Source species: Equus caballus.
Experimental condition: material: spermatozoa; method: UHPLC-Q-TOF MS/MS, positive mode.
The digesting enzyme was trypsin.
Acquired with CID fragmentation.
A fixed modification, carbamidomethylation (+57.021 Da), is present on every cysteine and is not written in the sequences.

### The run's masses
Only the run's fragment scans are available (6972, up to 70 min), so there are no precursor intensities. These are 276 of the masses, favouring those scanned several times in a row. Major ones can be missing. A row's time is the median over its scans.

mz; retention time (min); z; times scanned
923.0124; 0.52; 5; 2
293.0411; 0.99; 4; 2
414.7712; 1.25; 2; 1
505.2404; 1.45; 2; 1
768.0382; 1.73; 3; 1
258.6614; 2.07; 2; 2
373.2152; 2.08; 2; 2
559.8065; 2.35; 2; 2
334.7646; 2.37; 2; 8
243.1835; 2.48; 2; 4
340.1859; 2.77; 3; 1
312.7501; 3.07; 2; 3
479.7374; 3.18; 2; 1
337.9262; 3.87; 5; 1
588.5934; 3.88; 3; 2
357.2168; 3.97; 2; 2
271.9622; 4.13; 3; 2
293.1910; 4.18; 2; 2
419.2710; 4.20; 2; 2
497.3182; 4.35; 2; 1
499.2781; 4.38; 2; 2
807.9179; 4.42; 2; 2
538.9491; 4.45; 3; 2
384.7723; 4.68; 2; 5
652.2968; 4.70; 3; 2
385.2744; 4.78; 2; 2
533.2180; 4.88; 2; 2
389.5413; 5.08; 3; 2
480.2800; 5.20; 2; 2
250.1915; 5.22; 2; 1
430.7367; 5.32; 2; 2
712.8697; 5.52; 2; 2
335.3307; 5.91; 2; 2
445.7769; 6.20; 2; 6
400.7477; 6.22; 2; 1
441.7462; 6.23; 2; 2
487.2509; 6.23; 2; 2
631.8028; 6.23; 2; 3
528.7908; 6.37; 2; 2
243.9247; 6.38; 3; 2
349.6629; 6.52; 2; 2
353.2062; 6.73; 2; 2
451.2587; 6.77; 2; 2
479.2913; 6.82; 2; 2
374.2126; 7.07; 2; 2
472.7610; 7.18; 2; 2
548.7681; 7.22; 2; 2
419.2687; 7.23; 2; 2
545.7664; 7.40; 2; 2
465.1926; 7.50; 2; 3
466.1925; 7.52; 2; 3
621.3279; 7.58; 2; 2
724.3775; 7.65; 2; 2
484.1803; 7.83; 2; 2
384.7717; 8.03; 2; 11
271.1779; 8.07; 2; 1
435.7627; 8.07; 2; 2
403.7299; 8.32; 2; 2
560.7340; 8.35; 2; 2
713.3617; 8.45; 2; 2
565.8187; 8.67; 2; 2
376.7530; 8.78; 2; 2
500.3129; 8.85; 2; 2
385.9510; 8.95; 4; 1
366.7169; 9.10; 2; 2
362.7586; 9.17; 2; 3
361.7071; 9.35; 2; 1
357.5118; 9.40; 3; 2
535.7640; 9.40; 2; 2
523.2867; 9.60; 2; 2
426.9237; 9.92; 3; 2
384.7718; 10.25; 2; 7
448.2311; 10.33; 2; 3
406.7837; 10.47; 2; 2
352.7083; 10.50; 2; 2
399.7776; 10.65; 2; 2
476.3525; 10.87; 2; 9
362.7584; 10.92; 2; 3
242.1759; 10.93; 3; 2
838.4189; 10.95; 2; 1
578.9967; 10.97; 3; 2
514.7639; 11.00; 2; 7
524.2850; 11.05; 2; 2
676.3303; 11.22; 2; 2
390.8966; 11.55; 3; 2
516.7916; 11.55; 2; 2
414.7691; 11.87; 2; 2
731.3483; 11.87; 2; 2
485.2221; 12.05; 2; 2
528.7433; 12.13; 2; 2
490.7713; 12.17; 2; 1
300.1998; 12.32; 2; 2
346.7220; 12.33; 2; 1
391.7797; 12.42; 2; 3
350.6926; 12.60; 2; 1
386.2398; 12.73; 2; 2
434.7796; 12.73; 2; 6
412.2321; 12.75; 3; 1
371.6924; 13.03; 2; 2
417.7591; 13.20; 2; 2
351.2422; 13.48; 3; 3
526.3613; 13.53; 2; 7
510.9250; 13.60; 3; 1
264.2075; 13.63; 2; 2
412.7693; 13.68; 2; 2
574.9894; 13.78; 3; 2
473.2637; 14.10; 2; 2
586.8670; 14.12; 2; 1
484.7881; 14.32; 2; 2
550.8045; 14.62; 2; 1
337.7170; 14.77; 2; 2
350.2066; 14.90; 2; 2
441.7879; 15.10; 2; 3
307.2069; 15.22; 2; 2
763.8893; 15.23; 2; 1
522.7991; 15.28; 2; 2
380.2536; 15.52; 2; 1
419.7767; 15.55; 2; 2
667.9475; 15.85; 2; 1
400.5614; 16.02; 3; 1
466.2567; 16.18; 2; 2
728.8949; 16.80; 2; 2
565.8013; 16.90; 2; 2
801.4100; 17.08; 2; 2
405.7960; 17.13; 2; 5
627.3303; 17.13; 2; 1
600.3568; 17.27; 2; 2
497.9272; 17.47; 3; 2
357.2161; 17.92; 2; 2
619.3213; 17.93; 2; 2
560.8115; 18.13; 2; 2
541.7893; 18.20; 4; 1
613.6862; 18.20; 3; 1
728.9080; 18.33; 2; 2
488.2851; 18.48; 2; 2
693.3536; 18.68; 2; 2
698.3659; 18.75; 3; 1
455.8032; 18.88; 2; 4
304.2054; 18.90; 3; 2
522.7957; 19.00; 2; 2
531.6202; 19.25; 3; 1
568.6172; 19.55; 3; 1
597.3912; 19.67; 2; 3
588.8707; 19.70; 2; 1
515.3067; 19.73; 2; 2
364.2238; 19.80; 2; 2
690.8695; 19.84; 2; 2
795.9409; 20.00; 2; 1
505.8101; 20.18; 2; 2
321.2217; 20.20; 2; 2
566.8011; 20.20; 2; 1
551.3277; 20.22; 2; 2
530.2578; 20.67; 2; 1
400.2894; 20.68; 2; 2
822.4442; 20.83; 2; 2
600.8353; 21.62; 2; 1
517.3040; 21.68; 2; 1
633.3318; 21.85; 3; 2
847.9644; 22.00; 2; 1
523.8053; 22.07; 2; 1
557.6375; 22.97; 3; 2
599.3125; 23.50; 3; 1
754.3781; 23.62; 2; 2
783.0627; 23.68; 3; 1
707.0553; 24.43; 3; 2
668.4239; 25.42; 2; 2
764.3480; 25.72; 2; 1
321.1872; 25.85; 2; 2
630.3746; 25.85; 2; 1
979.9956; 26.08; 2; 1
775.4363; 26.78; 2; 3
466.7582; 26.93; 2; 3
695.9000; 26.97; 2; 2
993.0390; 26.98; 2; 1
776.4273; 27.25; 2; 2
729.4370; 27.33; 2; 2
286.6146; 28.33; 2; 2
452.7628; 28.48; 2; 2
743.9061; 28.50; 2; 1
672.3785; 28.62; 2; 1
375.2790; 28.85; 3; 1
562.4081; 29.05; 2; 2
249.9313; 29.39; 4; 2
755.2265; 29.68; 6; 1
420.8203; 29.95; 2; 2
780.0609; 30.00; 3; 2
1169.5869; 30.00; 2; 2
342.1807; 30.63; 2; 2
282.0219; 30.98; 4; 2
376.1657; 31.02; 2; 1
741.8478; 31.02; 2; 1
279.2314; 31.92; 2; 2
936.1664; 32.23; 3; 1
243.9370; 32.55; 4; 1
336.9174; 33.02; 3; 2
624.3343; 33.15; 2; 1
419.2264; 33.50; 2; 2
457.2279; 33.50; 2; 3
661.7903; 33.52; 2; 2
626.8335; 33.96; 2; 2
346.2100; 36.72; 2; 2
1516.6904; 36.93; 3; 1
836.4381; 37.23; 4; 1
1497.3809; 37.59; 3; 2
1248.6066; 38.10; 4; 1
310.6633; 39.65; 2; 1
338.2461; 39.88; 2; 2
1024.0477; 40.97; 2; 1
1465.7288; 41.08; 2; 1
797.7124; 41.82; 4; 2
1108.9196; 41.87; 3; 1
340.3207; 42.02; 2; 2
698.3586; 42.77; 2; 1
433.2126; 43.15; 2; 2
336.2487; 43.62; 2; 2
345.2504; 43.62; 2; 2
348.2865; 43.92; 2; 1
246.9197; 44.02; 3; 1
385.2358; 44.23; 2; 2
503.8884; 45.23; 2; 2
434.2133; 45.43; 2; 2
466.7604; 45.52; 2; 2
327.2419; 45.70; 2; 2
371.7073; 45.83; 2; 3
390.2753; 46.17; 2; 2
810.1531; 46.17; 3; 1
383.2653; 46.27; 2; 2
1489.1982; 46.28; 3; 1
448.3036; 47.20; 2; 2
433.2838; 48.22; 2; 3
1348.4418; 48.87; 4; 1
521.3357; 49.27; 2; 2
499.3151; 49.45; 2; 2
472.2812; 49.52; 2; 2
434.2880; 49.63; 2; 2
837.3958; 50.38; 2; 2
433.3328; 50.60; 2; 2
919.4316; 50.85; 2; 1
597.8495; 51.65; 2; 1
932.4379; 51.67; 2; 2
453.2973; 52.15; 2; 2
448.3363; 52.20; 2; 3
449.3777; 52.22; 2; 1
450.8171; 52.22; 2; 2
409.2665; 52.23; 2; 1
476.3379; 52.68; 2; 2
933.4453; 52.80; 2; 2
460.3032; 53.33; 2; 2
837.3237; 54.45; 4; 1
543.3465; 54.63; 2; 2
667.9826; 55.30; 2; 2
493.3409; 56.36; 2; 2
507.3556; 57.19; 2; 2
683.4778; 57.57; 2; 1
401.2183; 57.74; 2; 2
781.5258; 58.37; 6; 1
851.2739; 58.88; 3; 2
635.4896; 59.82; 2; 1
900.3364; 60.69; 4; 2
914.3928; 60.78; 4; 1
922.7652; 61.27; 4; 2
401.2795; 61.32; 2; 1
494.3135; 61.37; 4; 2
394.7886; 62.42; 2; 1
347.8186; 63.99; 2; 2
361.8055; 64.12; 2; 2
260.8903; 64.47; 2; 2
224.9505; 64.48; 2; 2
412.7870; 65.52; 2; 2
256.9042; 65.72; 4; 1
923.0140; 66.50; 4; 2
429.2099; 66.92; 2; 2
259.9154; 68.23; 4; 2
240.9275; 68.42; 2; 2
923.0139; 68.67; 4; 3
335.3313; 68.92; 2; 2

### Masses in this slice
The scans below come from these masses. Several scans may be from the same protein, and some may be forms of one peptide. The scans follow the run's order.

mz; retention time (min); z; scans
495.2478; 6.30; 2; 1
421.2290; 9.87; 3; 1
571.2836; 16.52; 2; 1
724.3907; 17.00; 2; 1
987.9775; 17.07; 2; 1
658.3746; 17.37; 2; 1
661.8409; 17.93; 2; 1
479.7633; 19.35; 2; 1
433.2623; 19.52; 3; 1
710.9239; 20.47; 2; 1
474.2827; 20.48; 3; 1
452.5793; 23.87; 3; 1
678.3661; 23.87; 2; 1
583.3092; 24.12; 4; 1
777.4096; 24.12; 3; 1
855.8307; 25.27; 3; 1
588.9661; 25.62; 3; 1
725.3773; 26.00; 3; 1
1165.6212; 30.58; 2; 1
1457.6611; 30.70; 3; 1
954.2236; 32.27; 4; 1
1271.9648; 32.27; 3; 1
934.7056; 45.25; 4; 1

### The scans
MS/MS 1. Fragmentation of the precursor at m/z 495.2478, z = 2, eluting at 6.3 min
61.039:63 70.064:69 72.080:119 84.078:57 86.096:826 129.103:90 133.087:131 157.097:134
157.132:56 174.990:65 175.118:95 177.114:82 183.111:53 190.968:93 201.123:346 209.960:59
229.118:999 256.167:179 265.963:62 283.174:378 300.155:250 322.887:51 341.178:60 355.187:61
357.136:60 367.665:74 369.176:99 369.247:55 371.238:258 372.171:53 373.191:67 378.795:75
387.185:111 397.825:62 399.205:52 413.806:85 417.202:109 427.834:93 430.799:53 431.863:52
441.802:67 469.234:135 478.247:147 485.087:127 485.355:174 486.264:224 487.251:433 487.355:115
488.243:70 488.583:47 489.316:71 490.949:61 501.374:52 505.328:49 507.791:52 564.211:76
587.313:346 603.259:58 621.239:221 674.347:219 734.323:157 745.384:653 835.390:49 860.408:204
Proposed peptide: GVVLGGCGDR, probability 98%
Marked peaks: Imm-V at 72.080, Imm-L/I at 86.096, a2 at 129.103, b2 at 157.097, y1 at 175.118, b3 at 256.167, y7²⁺ at 367.665, b4 at 369.247, y8²⁺ at 417.202, y5 at 564.211, y6 at 621.239, y7 at 734.323

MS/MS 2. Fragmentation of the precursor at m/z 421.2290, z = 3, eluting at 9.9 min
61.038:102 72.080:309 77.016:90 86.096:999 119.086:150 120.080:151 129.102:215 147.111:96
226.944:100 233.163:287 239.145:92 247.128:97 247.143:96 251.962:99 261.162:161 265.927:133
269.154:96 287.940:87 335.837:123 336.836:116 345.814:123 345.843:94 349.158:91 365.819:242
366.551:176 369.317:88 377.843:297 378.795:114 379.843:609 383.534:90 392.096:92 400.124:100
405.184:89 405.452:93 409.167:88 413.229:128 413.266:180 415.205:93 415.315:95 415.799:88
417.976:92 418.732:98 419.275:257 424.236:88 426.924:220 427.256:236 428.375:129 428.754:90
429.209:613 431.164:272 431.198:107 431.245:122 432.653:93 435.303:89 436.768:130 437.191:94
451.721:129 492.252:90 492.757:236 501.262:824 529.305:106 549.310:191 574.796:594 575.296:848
Proposed peptide: LFVHNDFNKK, probability 90%
Marked peaks: Imm-V at 72.080, Imm-L/I at 86.096, Imm-F at 120.080, y1-H2O at 129.102, y1 at 147.111, a2 at 233.163, b2 at 261.162, y9³⁺ at 383.534, y7²⁺ at 451.721, y8-H2O²⁺ at 492.252, y8-NH3²⁺ at 492.757, y8²⁺ at 501.262, y9²⁺ at 574.796, y9²⁺ 13C at 575.296

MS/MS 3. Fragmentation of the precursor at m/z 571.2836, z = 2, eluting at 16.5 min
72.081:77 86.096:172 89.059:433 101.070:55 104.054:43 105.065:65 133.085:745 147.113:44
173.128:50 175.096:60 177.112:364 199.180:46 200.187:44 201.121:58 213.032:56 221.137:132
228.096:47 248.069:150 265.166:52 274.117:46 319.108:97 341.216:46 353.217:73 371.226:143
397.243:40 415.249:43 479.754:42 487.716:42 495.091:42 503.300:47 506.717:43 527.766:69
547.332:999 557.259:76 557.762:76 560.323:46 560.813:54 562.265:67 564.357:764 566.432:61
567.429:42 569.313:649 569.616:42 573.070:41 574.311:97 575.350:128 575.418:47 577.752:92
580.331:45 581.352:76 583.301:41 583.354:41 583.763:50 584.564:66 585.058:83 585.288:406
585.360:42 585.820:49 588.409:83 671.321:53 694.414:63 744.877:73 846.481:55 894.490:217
Proposed peptide: SCAEFLSLSK, probability 90%
Marked peaks: Imm-L/I at 86.096, y1 at 147.113, b2 at 248.069, b3 at 319.108, y9²⁺ at 527.766, y6 at 694.414, y8 at 894.490

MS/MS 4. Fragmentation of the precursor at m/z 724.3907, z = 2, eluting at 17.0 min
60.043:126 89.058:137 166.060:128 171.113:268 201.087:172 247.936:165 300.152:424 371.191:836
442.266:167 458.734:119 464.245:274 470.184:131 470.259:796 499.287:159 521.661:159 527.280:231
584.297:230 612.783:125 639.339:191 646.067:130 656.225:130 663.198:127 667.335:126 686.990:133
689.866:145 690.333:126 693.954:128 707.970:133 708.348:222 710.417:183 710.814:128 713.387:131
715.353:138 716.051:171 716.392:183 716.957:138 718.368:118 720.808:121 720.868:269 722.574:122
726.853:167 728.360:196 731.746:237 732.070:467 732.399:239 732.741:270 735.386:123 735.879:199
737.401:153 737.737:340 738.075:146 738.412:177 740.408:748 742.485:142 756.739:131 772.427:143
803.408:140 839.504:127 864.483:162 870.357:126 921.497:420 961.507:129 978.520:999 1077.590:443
Proposed peptide: GIEAVGGTLSVTSTR, probability 99%
Marked peaks: Imm-S at 60.043, b2 at 171.113, b3 at 300.152, b4 at 371.191, a5 at 442.266, y4 at 464.245, b5 at 470.259, a6 at 499.287, b6 at 527.280, b7 at 584.297, y13²⁺ at 639.339, b8-H2O at 667.335, y8 at 864.483, y9 at 921.497, y10 at 978.520, y11 at 1077.590

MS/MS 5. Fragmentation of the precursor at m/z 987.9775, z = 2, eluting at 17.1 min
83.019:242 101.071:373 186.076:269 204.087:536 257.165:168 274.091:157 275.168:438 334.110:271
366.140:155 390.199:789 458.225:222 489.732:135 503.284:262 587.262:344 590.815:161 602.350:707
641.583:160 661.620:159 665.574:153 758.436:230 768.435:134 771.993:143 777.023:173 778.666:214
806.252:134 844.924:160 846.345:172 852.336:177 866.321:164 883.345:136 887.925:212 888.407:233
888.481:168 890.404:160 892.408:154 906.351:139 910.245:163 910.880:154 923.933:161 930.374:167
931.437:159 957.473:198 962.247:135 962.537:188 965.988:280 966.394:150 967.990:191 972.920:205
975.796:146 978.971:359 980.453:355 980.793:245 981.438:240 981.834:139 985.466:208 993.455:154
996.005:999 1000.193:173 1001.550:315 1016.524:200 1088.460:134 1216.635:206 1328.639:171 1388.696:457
Proposed peptide: LSQEEDGSLEEGVVIDAGK, probability 99%
Marked peaks: Imm-Q at 101.071, y3 at 275.168, y4 at 390.199, b4 at 458.225, y5 at 503.284, b5 at 587.262, y6 at 602.350, y8 at 758.436, b8 at 846.345, y17²⁺ at 887.925, y18²⁺ at 931.437, precursor-H2O²⁺ at 978.971, y10 at 1016.524, b10 at 1088.460, y12 at 1216.635, y14 at 1388.696

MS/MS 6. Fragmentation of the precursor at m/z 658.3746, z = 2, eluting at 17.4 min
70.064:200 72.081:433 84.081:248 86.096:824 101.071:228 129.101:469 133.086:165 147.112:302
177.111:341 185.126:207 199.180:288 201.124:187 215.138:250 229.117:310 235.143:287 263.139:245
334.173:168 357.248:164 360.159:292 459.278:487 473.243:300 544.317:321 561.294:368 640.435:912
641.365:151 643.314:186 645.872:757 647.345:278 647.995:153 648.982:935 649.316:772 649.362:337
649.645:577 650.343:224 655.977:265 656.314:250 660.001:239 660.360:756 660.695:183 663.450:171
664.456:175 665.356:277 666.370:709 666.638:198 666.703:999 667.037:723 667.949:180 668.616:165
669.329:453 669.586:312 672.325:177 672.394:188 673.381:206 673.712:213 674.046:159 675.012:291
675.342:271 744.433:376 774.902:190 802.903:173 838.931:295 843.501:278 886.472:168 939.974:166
Proposed peptide: EVMIVGVGDKIR, probability 90%
Marked peaks: Imm-V at 72.081, Imm-K-NH3 at 84.081, Imm-L/I at 86.096, a2 at 201.124, b2 at 229.117, b3 at 360.159, b4 at 473.243, y10²⁺ at 544.317, precursor-H2O²⁺ at 649.362, y7 at 744.433, y8 at 843.501

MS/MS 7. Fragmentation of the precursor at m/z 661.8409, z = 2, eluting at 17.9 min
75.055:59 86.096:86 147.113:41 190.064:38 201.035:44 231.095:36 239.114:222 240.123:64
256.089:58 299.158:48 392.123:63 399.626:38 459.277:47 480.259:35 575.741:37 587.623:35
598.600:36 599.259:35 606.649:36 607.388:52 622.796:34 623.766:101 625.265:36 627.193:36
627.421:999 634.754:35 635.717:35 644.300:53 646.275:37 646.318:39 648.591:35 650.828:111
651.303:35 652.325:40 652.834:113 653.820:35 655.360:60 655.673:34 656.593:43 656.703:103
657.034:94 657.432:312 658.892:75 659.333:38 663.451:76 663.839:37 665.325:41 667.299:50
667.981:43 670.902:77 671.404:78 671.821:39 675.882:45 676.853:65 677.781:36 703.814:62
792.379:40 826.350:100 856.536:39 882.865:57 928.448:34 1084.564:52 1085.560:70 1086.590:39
Proposed peptide: THSDQFLVTFK, probability 90%
Marked peaks: Imm-L/I at 86.096, y1 at 147.113, b2 at 239.114, y5 at 607.388, precursor-H2O²⁺ at 652.834, b8 at 928.448, y9 at 1084.564, y9 13C at 1085.560

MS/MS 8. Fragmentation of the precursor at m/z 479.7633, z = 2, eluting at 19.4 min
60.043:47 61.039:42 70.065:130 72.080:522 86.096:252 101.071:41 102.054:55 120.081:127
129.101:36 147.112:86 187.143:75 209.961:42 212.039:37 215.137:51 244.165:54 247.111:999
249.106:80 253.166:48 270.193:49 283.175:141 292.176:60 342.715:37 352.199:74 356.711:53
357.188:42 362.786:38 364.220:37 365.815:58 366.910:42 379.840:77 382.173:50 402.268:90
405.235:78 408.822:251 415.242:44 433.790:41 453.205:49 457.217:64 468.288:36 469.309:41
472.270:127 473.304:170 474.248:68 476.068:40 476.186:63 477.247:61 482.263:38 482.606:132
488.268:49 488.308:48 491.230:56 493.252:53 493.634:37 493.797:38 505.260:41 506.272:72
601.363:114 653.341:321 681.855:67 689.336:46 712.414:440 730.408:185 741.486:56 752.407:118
Proposed peptide: LRPTPFPM, probability 90%
Marked peaks: Imm-P at 70.065, Imm-L/I at 86.096, Imm-F at 120.081, y2 at 247.111, b2-NH3 at 253.166, b2 at 270.193, b5²⁺ at 283.175, b6²⁺ at 356.711, b7²⁺ at 405.235, b4 at 468.288, y4 at 491.230, y6 at 689.336, b6 at 712.414

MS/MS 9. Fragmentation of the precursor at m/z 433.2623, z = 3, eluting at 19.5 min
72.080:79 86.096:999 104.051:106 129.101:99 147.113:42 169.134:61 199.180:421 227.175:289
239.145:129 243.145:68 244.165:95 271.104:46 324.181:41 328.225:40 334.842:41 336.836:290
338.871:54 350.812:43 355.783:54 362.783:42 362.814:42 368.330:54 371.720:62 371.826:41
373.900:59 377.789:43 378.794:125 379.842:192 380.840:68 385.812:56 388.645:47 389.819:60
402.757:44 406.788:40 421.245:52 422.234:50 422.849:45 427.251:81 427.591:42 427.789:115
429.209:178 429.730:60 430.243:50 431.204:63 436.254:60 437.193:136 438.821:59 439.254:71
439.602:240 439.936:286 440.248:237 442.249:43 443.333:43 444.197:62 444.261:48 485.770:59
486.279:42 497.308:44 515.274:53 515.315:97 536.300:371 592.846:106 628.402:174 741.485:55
Proposed peptide: ILTIDVKPGWR, probability 90%
Marked peaks: Imm-V at 72.080, Imm-L/I at 86.096, a2 at 199.180, b2 at 227.175, b3 at 328.225, y6²⁺ at 371.720, precursor-H2O³⁺ at 427.251, precursor-NH3³⁺ at 427.591, int(DVKP) at 440.248, y8²⁺ at 485.770, y4 at 515.274, y9²⁺ at 536.300, y10²⁺ at 592.846

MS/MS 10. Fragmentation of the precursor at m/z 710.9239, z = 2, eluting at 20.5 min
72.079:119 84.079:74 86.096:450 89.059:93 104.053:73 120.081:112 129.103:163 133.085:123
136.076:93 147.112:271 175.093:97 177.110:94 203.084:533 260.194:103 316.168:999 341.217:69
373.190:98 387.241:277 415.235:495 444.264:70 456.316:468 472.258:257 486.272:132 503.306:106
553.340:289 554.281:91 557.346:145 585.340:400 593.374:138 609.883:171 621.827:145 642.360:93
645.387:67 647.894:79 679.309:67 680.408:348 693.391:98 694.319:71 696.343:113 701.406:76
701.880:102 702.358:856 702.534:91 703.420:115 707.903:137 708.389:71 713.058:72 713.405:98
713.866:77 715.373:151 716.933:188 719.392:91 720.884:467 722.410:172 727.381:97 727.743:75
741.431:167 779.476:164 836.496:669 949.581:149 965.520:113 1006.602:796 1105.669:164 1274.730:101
Proposed peptide: MALVGLGVSHPVLK, probability 99%
Marked peaks: Imm-V at 72.079, Imm-K-NH3 at 84.079, Imm-L/I at 86.096, Imm-M at 104.053, y1-H2O at 129.103, y1 at 147.112, b2 at 203.084, y2 at 260.194, b3 at 316.168, int(ALVG) at 341.217, a4 at 387.241, b4 at 415.235, a5 at 444.264, y4 at 456.316, b5 at 472.258, y11²⁺ at 553.340, a6 at 557.346, b6 at 585.340, y5 at 593.374, y12²⁺ at 609.883, b7 at 642.360, y6 at 680.408, b8 at 741.431, y7 at 779.476, y8 at 836.496, y9 at 949.581, b10 at 965.520, y10 at 1006.602, y11 at 1105.669, b13 at 1274.730

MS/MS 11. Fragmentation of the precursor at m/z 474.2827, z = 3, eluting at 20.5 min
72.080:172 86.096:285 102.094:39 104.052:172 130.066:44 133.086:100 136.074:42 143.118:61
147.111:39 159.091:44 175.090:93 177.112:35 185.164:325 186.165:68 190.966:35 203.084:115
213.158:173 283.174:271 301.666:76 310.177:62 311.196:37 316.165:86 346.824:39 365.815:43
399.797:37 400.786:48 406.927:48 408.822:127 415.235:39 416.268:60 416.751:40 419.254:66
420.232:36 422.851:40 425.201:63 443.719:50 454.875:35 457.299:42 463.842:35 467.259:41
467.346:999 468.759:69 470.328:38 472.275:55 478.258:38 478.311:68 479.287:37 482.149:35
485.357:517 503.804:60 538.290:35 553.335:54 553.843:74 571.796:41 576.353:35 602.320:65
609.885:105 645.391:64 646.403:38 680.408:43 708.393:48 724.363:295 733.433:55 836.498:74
Same neutral mass as scan 10, at another charge and at about the same time. Shared peaks include scan 10's b2, b3, b4, y1, y6, y8, y11²⁺ and y12²⁺.
Proposed peptide: MALVGLGVSHPVLK, probability 99%
Marked peaks: Imm-V at 72.080, Imm-L/I at 86.096, Imm-M at 104.052, y1 at 147.111, a2 at 175.090, b2 at 203.084, b3 at 316.165, b4 at 415.235, y10²⁺ at 503.804, y11²⁺ at 553.335, y5-NH3 at 576.353, y12²⁺ at 609.885, y13²⁺ at 645.391, y6 at 680.408, y8 at 836.498

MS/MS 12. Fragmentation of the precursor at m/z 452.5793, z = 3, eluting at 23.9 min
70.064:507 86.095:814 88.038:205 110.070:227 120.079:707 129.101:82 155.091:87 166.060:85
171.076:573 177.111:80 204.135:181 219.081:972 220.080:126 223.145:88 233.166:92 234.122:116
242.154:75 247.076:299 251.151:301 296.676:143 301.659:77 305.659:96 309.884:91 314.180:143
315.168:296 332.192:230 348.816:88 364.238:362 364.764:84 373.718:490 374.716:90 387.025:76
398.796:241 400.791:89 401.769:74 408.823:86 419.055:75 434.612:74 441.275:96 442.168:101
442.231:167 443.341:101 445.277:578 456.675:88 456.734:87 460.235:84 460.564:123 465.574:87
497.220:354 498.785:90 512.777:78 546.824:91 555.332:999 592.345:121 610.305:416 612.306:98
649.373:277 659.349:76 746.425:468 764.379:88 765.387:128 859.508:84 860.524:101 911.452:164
Proposed peptide: DMLHLPGFLQGK, probability 99%
Marked peaks: Imm-P at 70.064, Imm-L/I at 86.095, a1 at 88.038, Imm-H at 110.070, Imm-F at 120.079, y2 at 204.135, a2 at 219.081, y4²⁺ at 223.145, b2 at 247.076, int(LH) at 251.151, y5²⁺ at 296.676, b5²⁺ at 305.659, y3-NH3 at 315.168, y3 at 332.192, int(LHL) at 364.238, y7²⁺ at 373.718, y4 at 445.277, b4 at 497.220, y9²⁺ at 498.785, b9²⁺ at 512.777, y10-NH3²⁺ at 546.824, y10²⁺ at 555.332, y5 at 592.345, b5 at 610.305, y6 at 649.373, y7 at 746.425, b7 at 764.379, y8 at 859.508, b8 at 911.452

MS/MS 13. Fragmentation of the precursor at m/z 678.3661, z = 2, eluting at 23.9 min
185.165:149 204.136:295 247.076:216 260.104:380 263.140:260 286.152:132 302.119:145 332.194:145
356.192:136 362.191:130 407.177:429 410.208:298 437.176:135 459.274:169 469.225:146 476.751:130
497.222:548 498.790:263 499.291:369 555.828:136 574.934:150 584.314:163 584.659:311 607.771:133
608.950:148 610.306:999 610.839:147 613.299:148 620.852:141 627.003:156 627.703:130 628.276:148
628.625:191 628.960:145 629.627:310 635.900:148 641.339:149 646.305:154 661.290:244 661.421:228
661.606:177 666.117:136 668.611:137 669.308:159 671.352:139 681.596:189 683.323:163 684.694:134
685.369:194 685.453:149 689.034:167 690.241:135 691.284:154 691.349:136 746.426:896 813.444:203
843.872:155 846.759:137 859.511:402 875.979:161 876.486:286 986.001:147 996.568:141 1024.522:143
Same neutral mass as scan 12, at another charge and at about the same time. Shared peaks include that scan's b2, b4, b5, y2, y3, y7, y8 and y9²⁺.
Proposed peptide: DMLHLPGFLQGK, probability 90%
Marked peaks: y2 at 204.136, b2 at 247.076, y3 at 332.194, a4 at 469.225, b4 at 497.222, y9²⁺ at 498.790, b5 at 610.306, y11²⁺ at 620.852, y7 at 746.426, y8 at 859.511, y9 at 996.568

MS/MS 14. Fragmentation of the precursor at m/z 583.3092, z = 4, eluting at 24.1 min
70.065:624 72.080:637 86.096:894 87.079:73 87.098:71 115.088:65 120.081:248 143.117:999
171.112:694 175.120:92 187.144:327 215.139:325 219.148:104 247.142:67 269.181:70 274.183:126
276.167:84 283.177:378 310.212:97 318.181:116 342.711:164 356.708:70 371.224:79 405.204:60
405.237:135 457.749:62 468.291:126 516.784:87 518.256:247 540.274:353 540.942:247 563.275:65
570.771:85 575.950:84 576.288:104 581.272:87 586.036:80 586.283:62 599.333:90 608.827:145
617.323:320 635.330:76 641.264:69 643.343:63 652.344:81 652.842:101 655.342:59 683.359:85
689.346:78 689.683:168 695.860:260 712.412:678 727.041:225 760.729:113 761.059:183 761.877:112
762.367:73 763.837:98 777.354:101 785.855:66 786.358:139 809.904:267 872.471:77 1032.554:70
Relative to scan 8, the neutral mass is about 1371.70 Da heavier. Recurring here: scan 8's b4, b5²⁺, b6, b6²⁺ and b7²⁺.
Proposed peptide: LRPTPFPMSSPSPALDFWKR, probability 99%
Marked peaks: Imm-P at 70.065, Imm-L/I at 86.096, Imm-L/I 13C at 87.098, Imm-F at 120.081, y1 at 175.120, b5²⁺ at 283.177, b6²⁺ at 356.708, b7²⁺ at 405.237, b4 at 468.291, y8²⁺ at 516.784, y14³⁺ at 540.274, y10²⁺ at 608.827, y11-H2O²⁺ at 643.343, y11²⁺ at 652.344, y11²⁺ 13C at 652.842, b13-H2O²⁺ at 689.346, y12²⁺ at 695.860, b6 at 712.412, y14²⁺ at 809.904, y8 at 1032.554

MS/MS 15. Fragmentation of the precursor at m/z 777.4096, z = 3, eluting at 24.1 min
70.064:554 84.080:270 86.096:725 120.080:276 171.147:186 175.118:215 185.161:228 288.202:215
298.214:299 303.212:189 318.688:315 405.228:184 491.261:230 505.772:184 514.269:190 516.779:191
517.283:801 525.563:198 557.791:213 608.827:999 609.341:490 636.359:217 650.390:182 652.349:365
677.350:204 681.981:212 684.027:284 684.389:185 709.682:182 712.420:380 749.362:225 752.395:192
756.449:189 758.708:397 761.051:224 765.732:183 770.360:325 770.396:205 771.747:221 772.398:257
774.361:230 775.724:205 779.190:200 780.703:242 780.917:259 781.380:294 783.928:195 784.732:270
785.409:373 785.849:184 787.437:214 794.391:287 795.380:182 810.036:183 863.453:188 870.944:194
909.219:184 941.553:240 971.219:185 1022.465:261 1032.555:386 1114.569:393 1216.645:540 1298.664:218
The same neutral mass as scan 14, in a different charge state and at about the same time. Shared peaks include scan 14's b6, y1, y8, y8²⁺, y10²⁺ and y11²⁺.
Proposed peptide: LRPTPFPMSSPSPALDFWKR, probability 90%
Marked peaks: Imm-P at 70.064, Imm-K-NH3 at 84.080, Imm-L/I at 86.096, Imm-F at 120.080, y1 at 175.118, y2 at 303.212, y4²⁺ at 318.688, b9²⁺ at 514.269, y8²⁺ at 516.779, b10²⁺ at 557.791, y10²⁺ at 608.827, y4 at 636.359, y11²⁺ at 652.349, b6 at 712.420, precursor-NH3³⁺ at 771.747, y8 at 1032.555, b10 at 1114.569, y10 at 1216.645, b12 at 1298.664

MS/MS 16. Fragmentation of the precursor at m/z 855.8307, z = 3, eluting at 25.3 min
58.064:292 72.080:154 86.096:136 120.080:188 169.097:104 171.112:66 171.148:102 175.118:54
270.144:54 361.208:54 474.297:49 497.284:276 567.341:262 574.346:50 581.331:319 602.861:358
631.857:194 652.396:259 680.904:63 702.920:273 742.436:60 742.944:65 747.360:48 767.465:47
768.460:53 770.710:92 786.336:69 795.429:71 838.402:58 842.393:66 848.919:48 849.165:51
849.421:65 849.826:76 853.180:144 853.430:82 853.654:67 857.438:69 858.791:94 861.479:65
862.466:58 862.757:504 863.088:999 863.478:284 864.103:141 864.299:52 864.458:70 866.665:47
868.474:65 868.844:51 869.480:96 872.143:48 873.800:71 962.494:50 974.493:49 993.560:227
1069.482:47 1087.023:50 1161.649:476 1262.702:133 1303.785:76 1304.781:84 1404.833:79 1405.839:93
Proposed peptide: GVAGALRPLVQAAVTPAPEPPVLDVK, probability 90%
Marked peaks: Imm-V at 72.080, Imm-L/I at 86.096, int(PA) at 169.097, int(VA) at 171.112, int(TPA) at 270.144, y3 at 361.208, y4 at 474.297, y9²⁺ at 497.284, b12²⁺ at 567.341, y11²⁺ at 581.331, b13²⁺ at 602.861, y12²⁺ at 631.857, b14²⁺ at 652.396, b15²⁺ at 702.920, b16-H2O²⁺ at 742.436, b16-H2O²⁺ 13C at 742.944, y7 at 767.465, precursor-H2O³⁺ at 849.826, y9 at 993.560, y11 at 1161.649, y12 at 1262.702, b14 at 1303.785, b14 13C at 1304.781, b15 at 1404.833, b15 13C at 1405.839

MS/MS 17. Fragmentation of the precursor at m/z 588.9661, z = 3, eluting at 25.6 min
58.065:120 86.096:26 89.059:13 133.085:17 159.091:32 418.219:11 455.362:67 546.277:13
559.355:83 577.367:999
Proposed peptide: KYEELLWAWQGWR, probability 60%
Marked peaks: Imm-L/I at 86.096, Imm-W at 159.091, y3 at 418.219, y4 at 546.277

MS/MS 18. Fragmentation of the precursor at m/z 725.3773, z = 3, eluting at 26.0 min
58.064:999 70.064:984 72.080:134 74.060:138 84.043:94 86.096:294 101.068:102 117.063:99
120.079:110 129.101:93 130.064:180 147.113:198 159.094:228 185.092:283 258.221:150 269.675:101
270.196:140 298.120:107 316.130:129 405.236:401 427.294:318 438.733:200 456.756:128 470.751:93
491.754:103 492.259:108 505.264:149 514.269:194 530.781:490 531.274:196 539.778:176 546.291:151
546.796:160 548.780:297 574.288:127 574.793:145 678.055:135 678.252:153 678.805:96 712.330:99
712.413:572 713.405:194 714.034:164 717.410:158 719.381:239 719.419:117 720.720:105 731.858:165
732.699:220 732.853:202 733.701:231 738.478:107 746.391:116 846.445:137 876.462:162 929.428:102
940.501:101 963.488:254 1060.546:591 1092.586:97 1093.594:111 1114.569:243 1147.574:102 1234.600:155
Relative to scan 15, this peptide measures about 156.10 Da lighter. Recurring here: that scan's b6, b9²⁺ and b10. Shifted by that mass, divided by the ion's charge: that scan's y2 to 147.113 (y1 here), y8 to 876.462 (y7 here), y8²⁺ to 438.733 (y7²⁺ here), y10 to 1060.546 (y9 here), y10²⁺ to 530.781 (y9²⁺ here).
Proposed peptide: LRPTPFPMSSPSPALDFWK, probability 99%
Marked peaks: Imm-P at 70.064, y1²⁺ at 74.060, Imm-L/I at 86.096, Imm-F at 120.079, y1-H2O at 129.101, y1 at 147.113, Imm-W at 159.094, int(SP) at 185.092, b2 at 270.196, int(PMS-H2O) at 298.120, int(PMS) at 316.130, b7²⁺ at 405.236, y7²⁺ at 438.733, b8²⁺ at 470.751, b9-H2O²⁺ at 505.264, b9²⁺ at 514.269, y9²⁺ at 530.781, b10-H2O²⁺ at 548.780, y10²⁺ at 574.288, y10²⁺ 13C at 574.793, b6 at 712.413, precursor-H2O³⁺ at 719.381, y13²⁺ at 731.858, y7 at 876.462, b8 at 940.501, y8 at 963.488, y9 at 1060.546, b10 at 1114.569, y10 at 1147.574, y11 at 1234.600

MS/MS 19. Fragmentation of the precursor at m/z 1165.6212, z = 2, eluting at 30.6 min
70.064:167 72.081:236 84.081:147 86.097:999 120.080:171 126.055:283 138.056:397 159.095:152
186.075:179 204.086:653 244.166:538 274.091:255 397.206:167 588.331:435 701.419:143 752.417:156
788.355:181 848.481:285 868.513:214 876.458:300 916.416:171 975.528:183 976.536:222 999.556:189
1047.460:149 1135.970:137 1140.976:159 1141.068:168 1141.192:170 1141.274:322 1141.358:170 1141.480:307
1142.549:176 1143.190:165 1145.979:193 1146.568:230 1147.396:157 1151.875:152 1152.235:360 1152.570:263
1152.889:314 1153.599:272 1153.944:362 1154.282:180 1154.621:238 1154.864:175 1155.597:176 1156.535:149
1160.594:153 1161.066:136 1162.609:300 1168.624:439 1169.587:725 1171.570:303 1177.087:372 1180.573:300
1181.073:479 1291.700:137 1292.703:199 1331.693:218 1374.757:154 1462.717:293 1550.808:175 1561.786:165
Proposed peptide: ILSDLNLVMYPELGYVIYSK, probability 90%
Marked peaks: Imm-P at 70.064, Imm-V at 72.081, Imm-K-NH3 at 84.081, Imm-L/I at 86.097, y3 at 397.206, b7-NH3 at 752.417, b8 at 868.513, b9 at 999.556, b10 at 1162.609, y10 at 1168.624, y11 at 1331.693, y12 at 1462.717, y13 at 1561.786

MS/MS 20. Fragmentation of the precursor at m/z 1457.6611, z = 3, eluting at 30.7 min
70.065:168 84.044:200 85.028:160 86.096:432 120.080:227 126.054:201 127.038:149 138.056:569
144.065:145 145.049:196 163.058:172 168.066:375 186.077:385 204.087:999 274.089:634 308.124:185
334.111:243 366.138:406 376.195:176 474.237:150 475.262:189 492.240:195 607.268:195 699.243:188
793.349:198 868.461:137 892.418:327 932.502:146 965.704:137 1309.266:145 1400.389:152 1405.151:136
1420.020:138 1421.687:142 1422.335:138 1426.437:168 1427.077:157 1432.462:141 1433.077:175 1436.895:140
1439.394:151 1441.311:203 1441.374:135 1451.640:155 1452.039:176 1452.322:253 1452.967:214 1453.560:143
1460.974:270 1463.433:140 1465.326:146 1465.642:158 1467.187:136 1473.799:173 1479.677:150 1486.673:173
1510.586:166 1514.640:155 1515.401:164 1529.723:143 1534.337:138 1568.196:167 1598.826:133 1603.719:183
Proposed peptide: GYSLADWVCLAYYTSGFNTAAVDHEADGSTNNGIFQVNSR, probability 90%
Marked peaks: Imm-E-H2O at 84.044, Imm-L/I at 86.096, Imm-F at 120.080, b3 at 308.124, y3 at 376.195, b5-H2O at 474.237, y4 at 475.262, b5 at 492.240, b6 at 607.268, b7 at 793.349, b8 at 892.418, y27²⁺ at 1405.151, precursor-H2O³⁺ at 1451.640, y28²⁺ at 1486.673, y29²⁺ at 1568.196, y30²⁺ at 1603.719

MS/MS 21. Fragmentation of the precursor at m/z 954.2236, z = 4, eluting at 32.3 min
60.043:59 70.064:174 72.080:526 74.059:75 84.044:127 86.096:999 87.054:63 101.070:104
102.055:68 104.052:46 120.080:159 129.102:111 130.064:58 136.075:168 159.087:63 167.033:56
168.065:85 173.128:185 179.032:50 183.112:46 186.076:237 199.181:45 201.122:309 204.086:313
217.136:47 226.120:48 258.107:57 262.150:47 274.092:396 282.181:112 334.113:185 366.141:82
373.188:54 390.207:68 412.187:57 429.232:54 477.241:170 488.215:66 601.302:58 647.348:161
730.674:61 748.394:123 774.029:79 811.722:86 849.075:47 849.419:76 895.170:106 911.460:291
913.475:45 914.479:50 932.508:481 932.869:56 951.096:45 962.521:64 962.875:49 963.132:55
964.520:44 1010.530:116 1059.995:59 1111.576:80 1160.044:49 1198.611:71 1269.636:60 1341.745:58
Proposed peptide: VTVEDEDDLVAEADHLAGPAAAELLASTVYTGISQSR, probability 90%
Marked peaks: Imm-S at 60.043, Imm-P at 70.064, Imm-V at 72.080, Imm-T at 74.059, Imm-E-H2O at 84.044, Imm-L/I at 86.096, Imm-Q at 101.070, Imm-E at 102.055, Imm-Y at 136.075, a2 at 173.128, b2-H2O at 183.112, b2 at 201.122, int(AGP) at 226.120, y2 at 262.150, b3-H2O at 282.181, y3-NH3 at 373.188, y3 at 390.207, b4 at 429.232, y4 at 477.241, y6 at 647.348, y7 at 748.394, y8 at 911.460, y9 at 1010.530, b21²⁺ at 1059.995, y10 at 1111.576, b23²⁺ at 1160.044, y11 at 1198.611, y12 at 1269.636

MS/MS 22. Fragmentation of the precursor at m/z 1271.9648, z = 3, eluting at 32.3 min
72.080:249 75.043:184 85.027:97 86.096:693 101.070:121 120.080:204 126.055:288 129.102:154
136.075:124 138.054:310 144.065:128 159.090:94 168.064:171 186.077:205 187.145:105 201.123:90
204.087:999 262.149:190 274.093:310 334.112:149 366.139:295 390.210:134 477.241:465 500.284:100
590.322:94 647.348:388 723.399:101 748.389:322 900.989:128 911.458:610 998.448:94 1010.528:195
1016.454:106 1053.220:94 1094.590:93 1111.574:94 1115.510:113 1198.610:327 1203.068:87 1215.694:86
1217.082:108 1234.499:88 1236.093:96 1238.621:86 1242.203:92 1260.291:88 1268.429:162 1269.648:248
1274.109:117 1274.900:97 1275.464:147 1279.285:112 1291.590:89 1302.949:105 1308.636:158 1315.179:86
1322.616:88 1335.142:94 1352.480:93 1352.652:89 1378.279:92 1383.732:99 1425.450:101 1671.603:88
The same neutral mass as scan 21, in a different charge state and at about the same time. The peaks in common include scan 21's y4, y6, y7, y8, y9, y10, y11 and y12.
Proposed peptide: VTVEDEDDLVAEADHLAGPAAAELLASTVYTGISQSR, probability 90%
Marked peaks: Imm-V at 72.080, Imm-L/I at 86.096, Imm-Q at 101.070, Imm-Y at 136.075, b2 at 201.123, y2 at 262.149, y3 at 390.210, y4 at 477.241, y5 at 590.322, y6 at 647.348, y7 at 748.389, y8 at 911.458, y9 at 1010.528, b9 at 1016.454, y10 at 1111.574, b10 at 1115.510, y11 at 1198.610, y12 at 1269.648, b26²⁺ at 1308.636

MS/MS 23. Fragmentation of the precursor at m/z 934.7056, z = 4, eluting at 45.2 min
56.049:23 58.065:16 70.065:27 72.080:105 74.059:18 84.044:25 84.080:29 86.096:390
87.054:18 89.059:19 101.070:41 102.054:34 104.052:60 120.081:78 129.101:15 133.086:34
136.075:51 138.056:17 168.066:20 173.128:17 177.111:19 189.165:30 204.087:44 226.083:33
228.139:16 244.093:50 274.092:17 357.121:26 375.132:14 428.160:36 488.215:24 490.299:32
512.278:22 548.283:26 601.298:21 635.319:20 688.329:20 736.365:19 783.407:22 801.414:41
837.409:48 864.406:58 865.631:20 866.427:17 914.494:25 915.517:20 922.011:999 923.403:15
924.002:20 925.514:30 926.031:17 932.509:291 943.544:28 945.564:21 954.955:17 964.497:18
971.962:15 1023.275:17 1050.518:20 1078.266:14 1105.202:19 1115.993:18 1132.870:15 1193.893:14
Proposed peptide: ENMAYTVECLRDDIDILMEFLLNVTTSPEFR with an M+1 precursor, probability 60%
Marked peaks: Imm-P at 70.065, Imm-V at 72.080, Imm-E-H2O at 84.044, Imm-L/I at 86.096, Imm-N at 87.054, a1 at 102.054, Imm-M at 104.052, Imm-F at 120.081, Imm-Y at 136.075, b2-H2O at 226.083, b2 at 244.093, b3-H2O at 357.121, b3 at 375.132, b4-H2O at 428.160, y4 at 548.283, y5 at 635.319, y6 at 736.365, y7 at 837.409, y9 at 1050.518

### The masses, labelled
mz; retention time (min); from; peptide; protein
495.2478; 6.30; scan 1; GVVLGGCGDR; ABAT
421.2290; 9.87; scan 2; LFVHNDFNKK; tryptase (F6UD89)
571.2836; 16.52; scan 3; SCAEFLSLSK; ATP5PD
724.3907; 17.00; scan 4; GIEAVGGTLSVTSTR; Cytochrome b-c1 complex subunit 2, mitochondrial (K9K4B9)
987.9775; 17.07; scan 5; LSQEEDGSLEEGVVIDAGK; Chromosome 5 C1orf56 homolog (A0A9L0SLJ4)
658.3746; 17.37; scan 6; EVMIVGVGDKIR; ATP5F1C
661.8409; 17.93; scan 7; THSDQFLVTFK; ATP5F1C
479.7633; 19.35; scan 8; LRPTPFPM; Chromosome 5 C1orf56 homolog (A0A9L0SLJ4)
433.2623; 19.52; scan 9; ILTIDVKPGWR; DNAJB13
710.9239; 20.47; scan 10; MALVGLGVSHPVLK; Cytochrome b-c1 complex subunit 2, mitochondrial (K9K4B9)
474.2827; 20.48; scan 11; MALVGLGVSHPVLK; Cytochrome b-c1 complex subunit 2, mitochondrial (K9K4B9)
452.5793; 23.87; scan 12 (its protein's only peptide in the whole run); DMLHLPGFLQGK; TMEM190 (rests on one peptide)
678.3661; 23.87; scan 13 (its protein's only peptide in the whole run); DMLHLPGFLQGK; TMEM190 (rests on one peptide)
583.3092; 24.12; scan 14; LRPTPFPMSSPSPALDFWKR; Chromosome 5 C1orf56 homolog (A0A9L0SLJ4)
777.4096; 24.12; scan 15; LRPTPFPMSSPSPALDFWKR; Chromosome 5 C1orf56 homolog (A0A9L0SLJ4)
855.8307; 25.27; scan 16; GVAGALRPLVQAAVTPAPEPPVLDVK; UQCRFS1
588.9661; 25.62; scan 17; KYEELLWAWQGWR (uncertain); ACE, if the peptide is right
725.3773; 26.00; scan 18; LRPTPFPMSSPSPALDFWK; Chromosome 5 C1orf56 homolog (A0A9L0SLJ4)
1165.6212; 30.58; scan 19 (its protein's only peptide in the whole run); ILSDLNLVMYPELGYVIYSK; F-actin-capping protein subunit alpha (A0A3Q2HB92) (rests on one peptide)
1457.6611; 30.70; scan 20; GYSLADWVCLAYYTSGFNTAAVDHEADGSTNNGIFQVNSR; SPACA3
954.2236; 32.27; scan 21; VTVEDEDDLVAEADHLAGPAAAELLASTVYTGISQSR; Chromosome 5 C1orf56 homolog (A0A9L0SLJ4)
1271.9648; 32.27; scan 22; VTVEDEDDLVAEADHLAGPAAAELLASTVYTGISQSR; Chromosome 5 C1orf56 homolog (A0A9L0SLJ4)
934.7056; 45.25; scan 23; ENMAYTVECLRDDIDILMEFLLNVTTSPEFR with an M+1 precursor (uncertain); Cytochrome b-c1 complex subunit 2, mitochondrial (K9K4B9), if the peptide is right

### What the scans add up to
- Scans 4, 10 and 11: 2 peptides of Cytochrome b-c1 complex subunit 2, mitochondrial (K9K4B9). These scans cover residues 102-116 and 218-231 of its 453 residues. Scan 23 may belong here too.
- Scans 5, 8, 14, 15, 18, 21 and 22: 5 peptides of Chromosome 5 C1orf56 homolog (A0A9L0SLJ4). These scans cover residues 162-217 and 392-411 of its 513 residues.
- Scans 6 and 7: 2 peptides of ATP synthase subunit gamma (ATP5F1C, A0A3Q2HP00). These scans cover residues 167-178 and 184-194 of its 338 residues.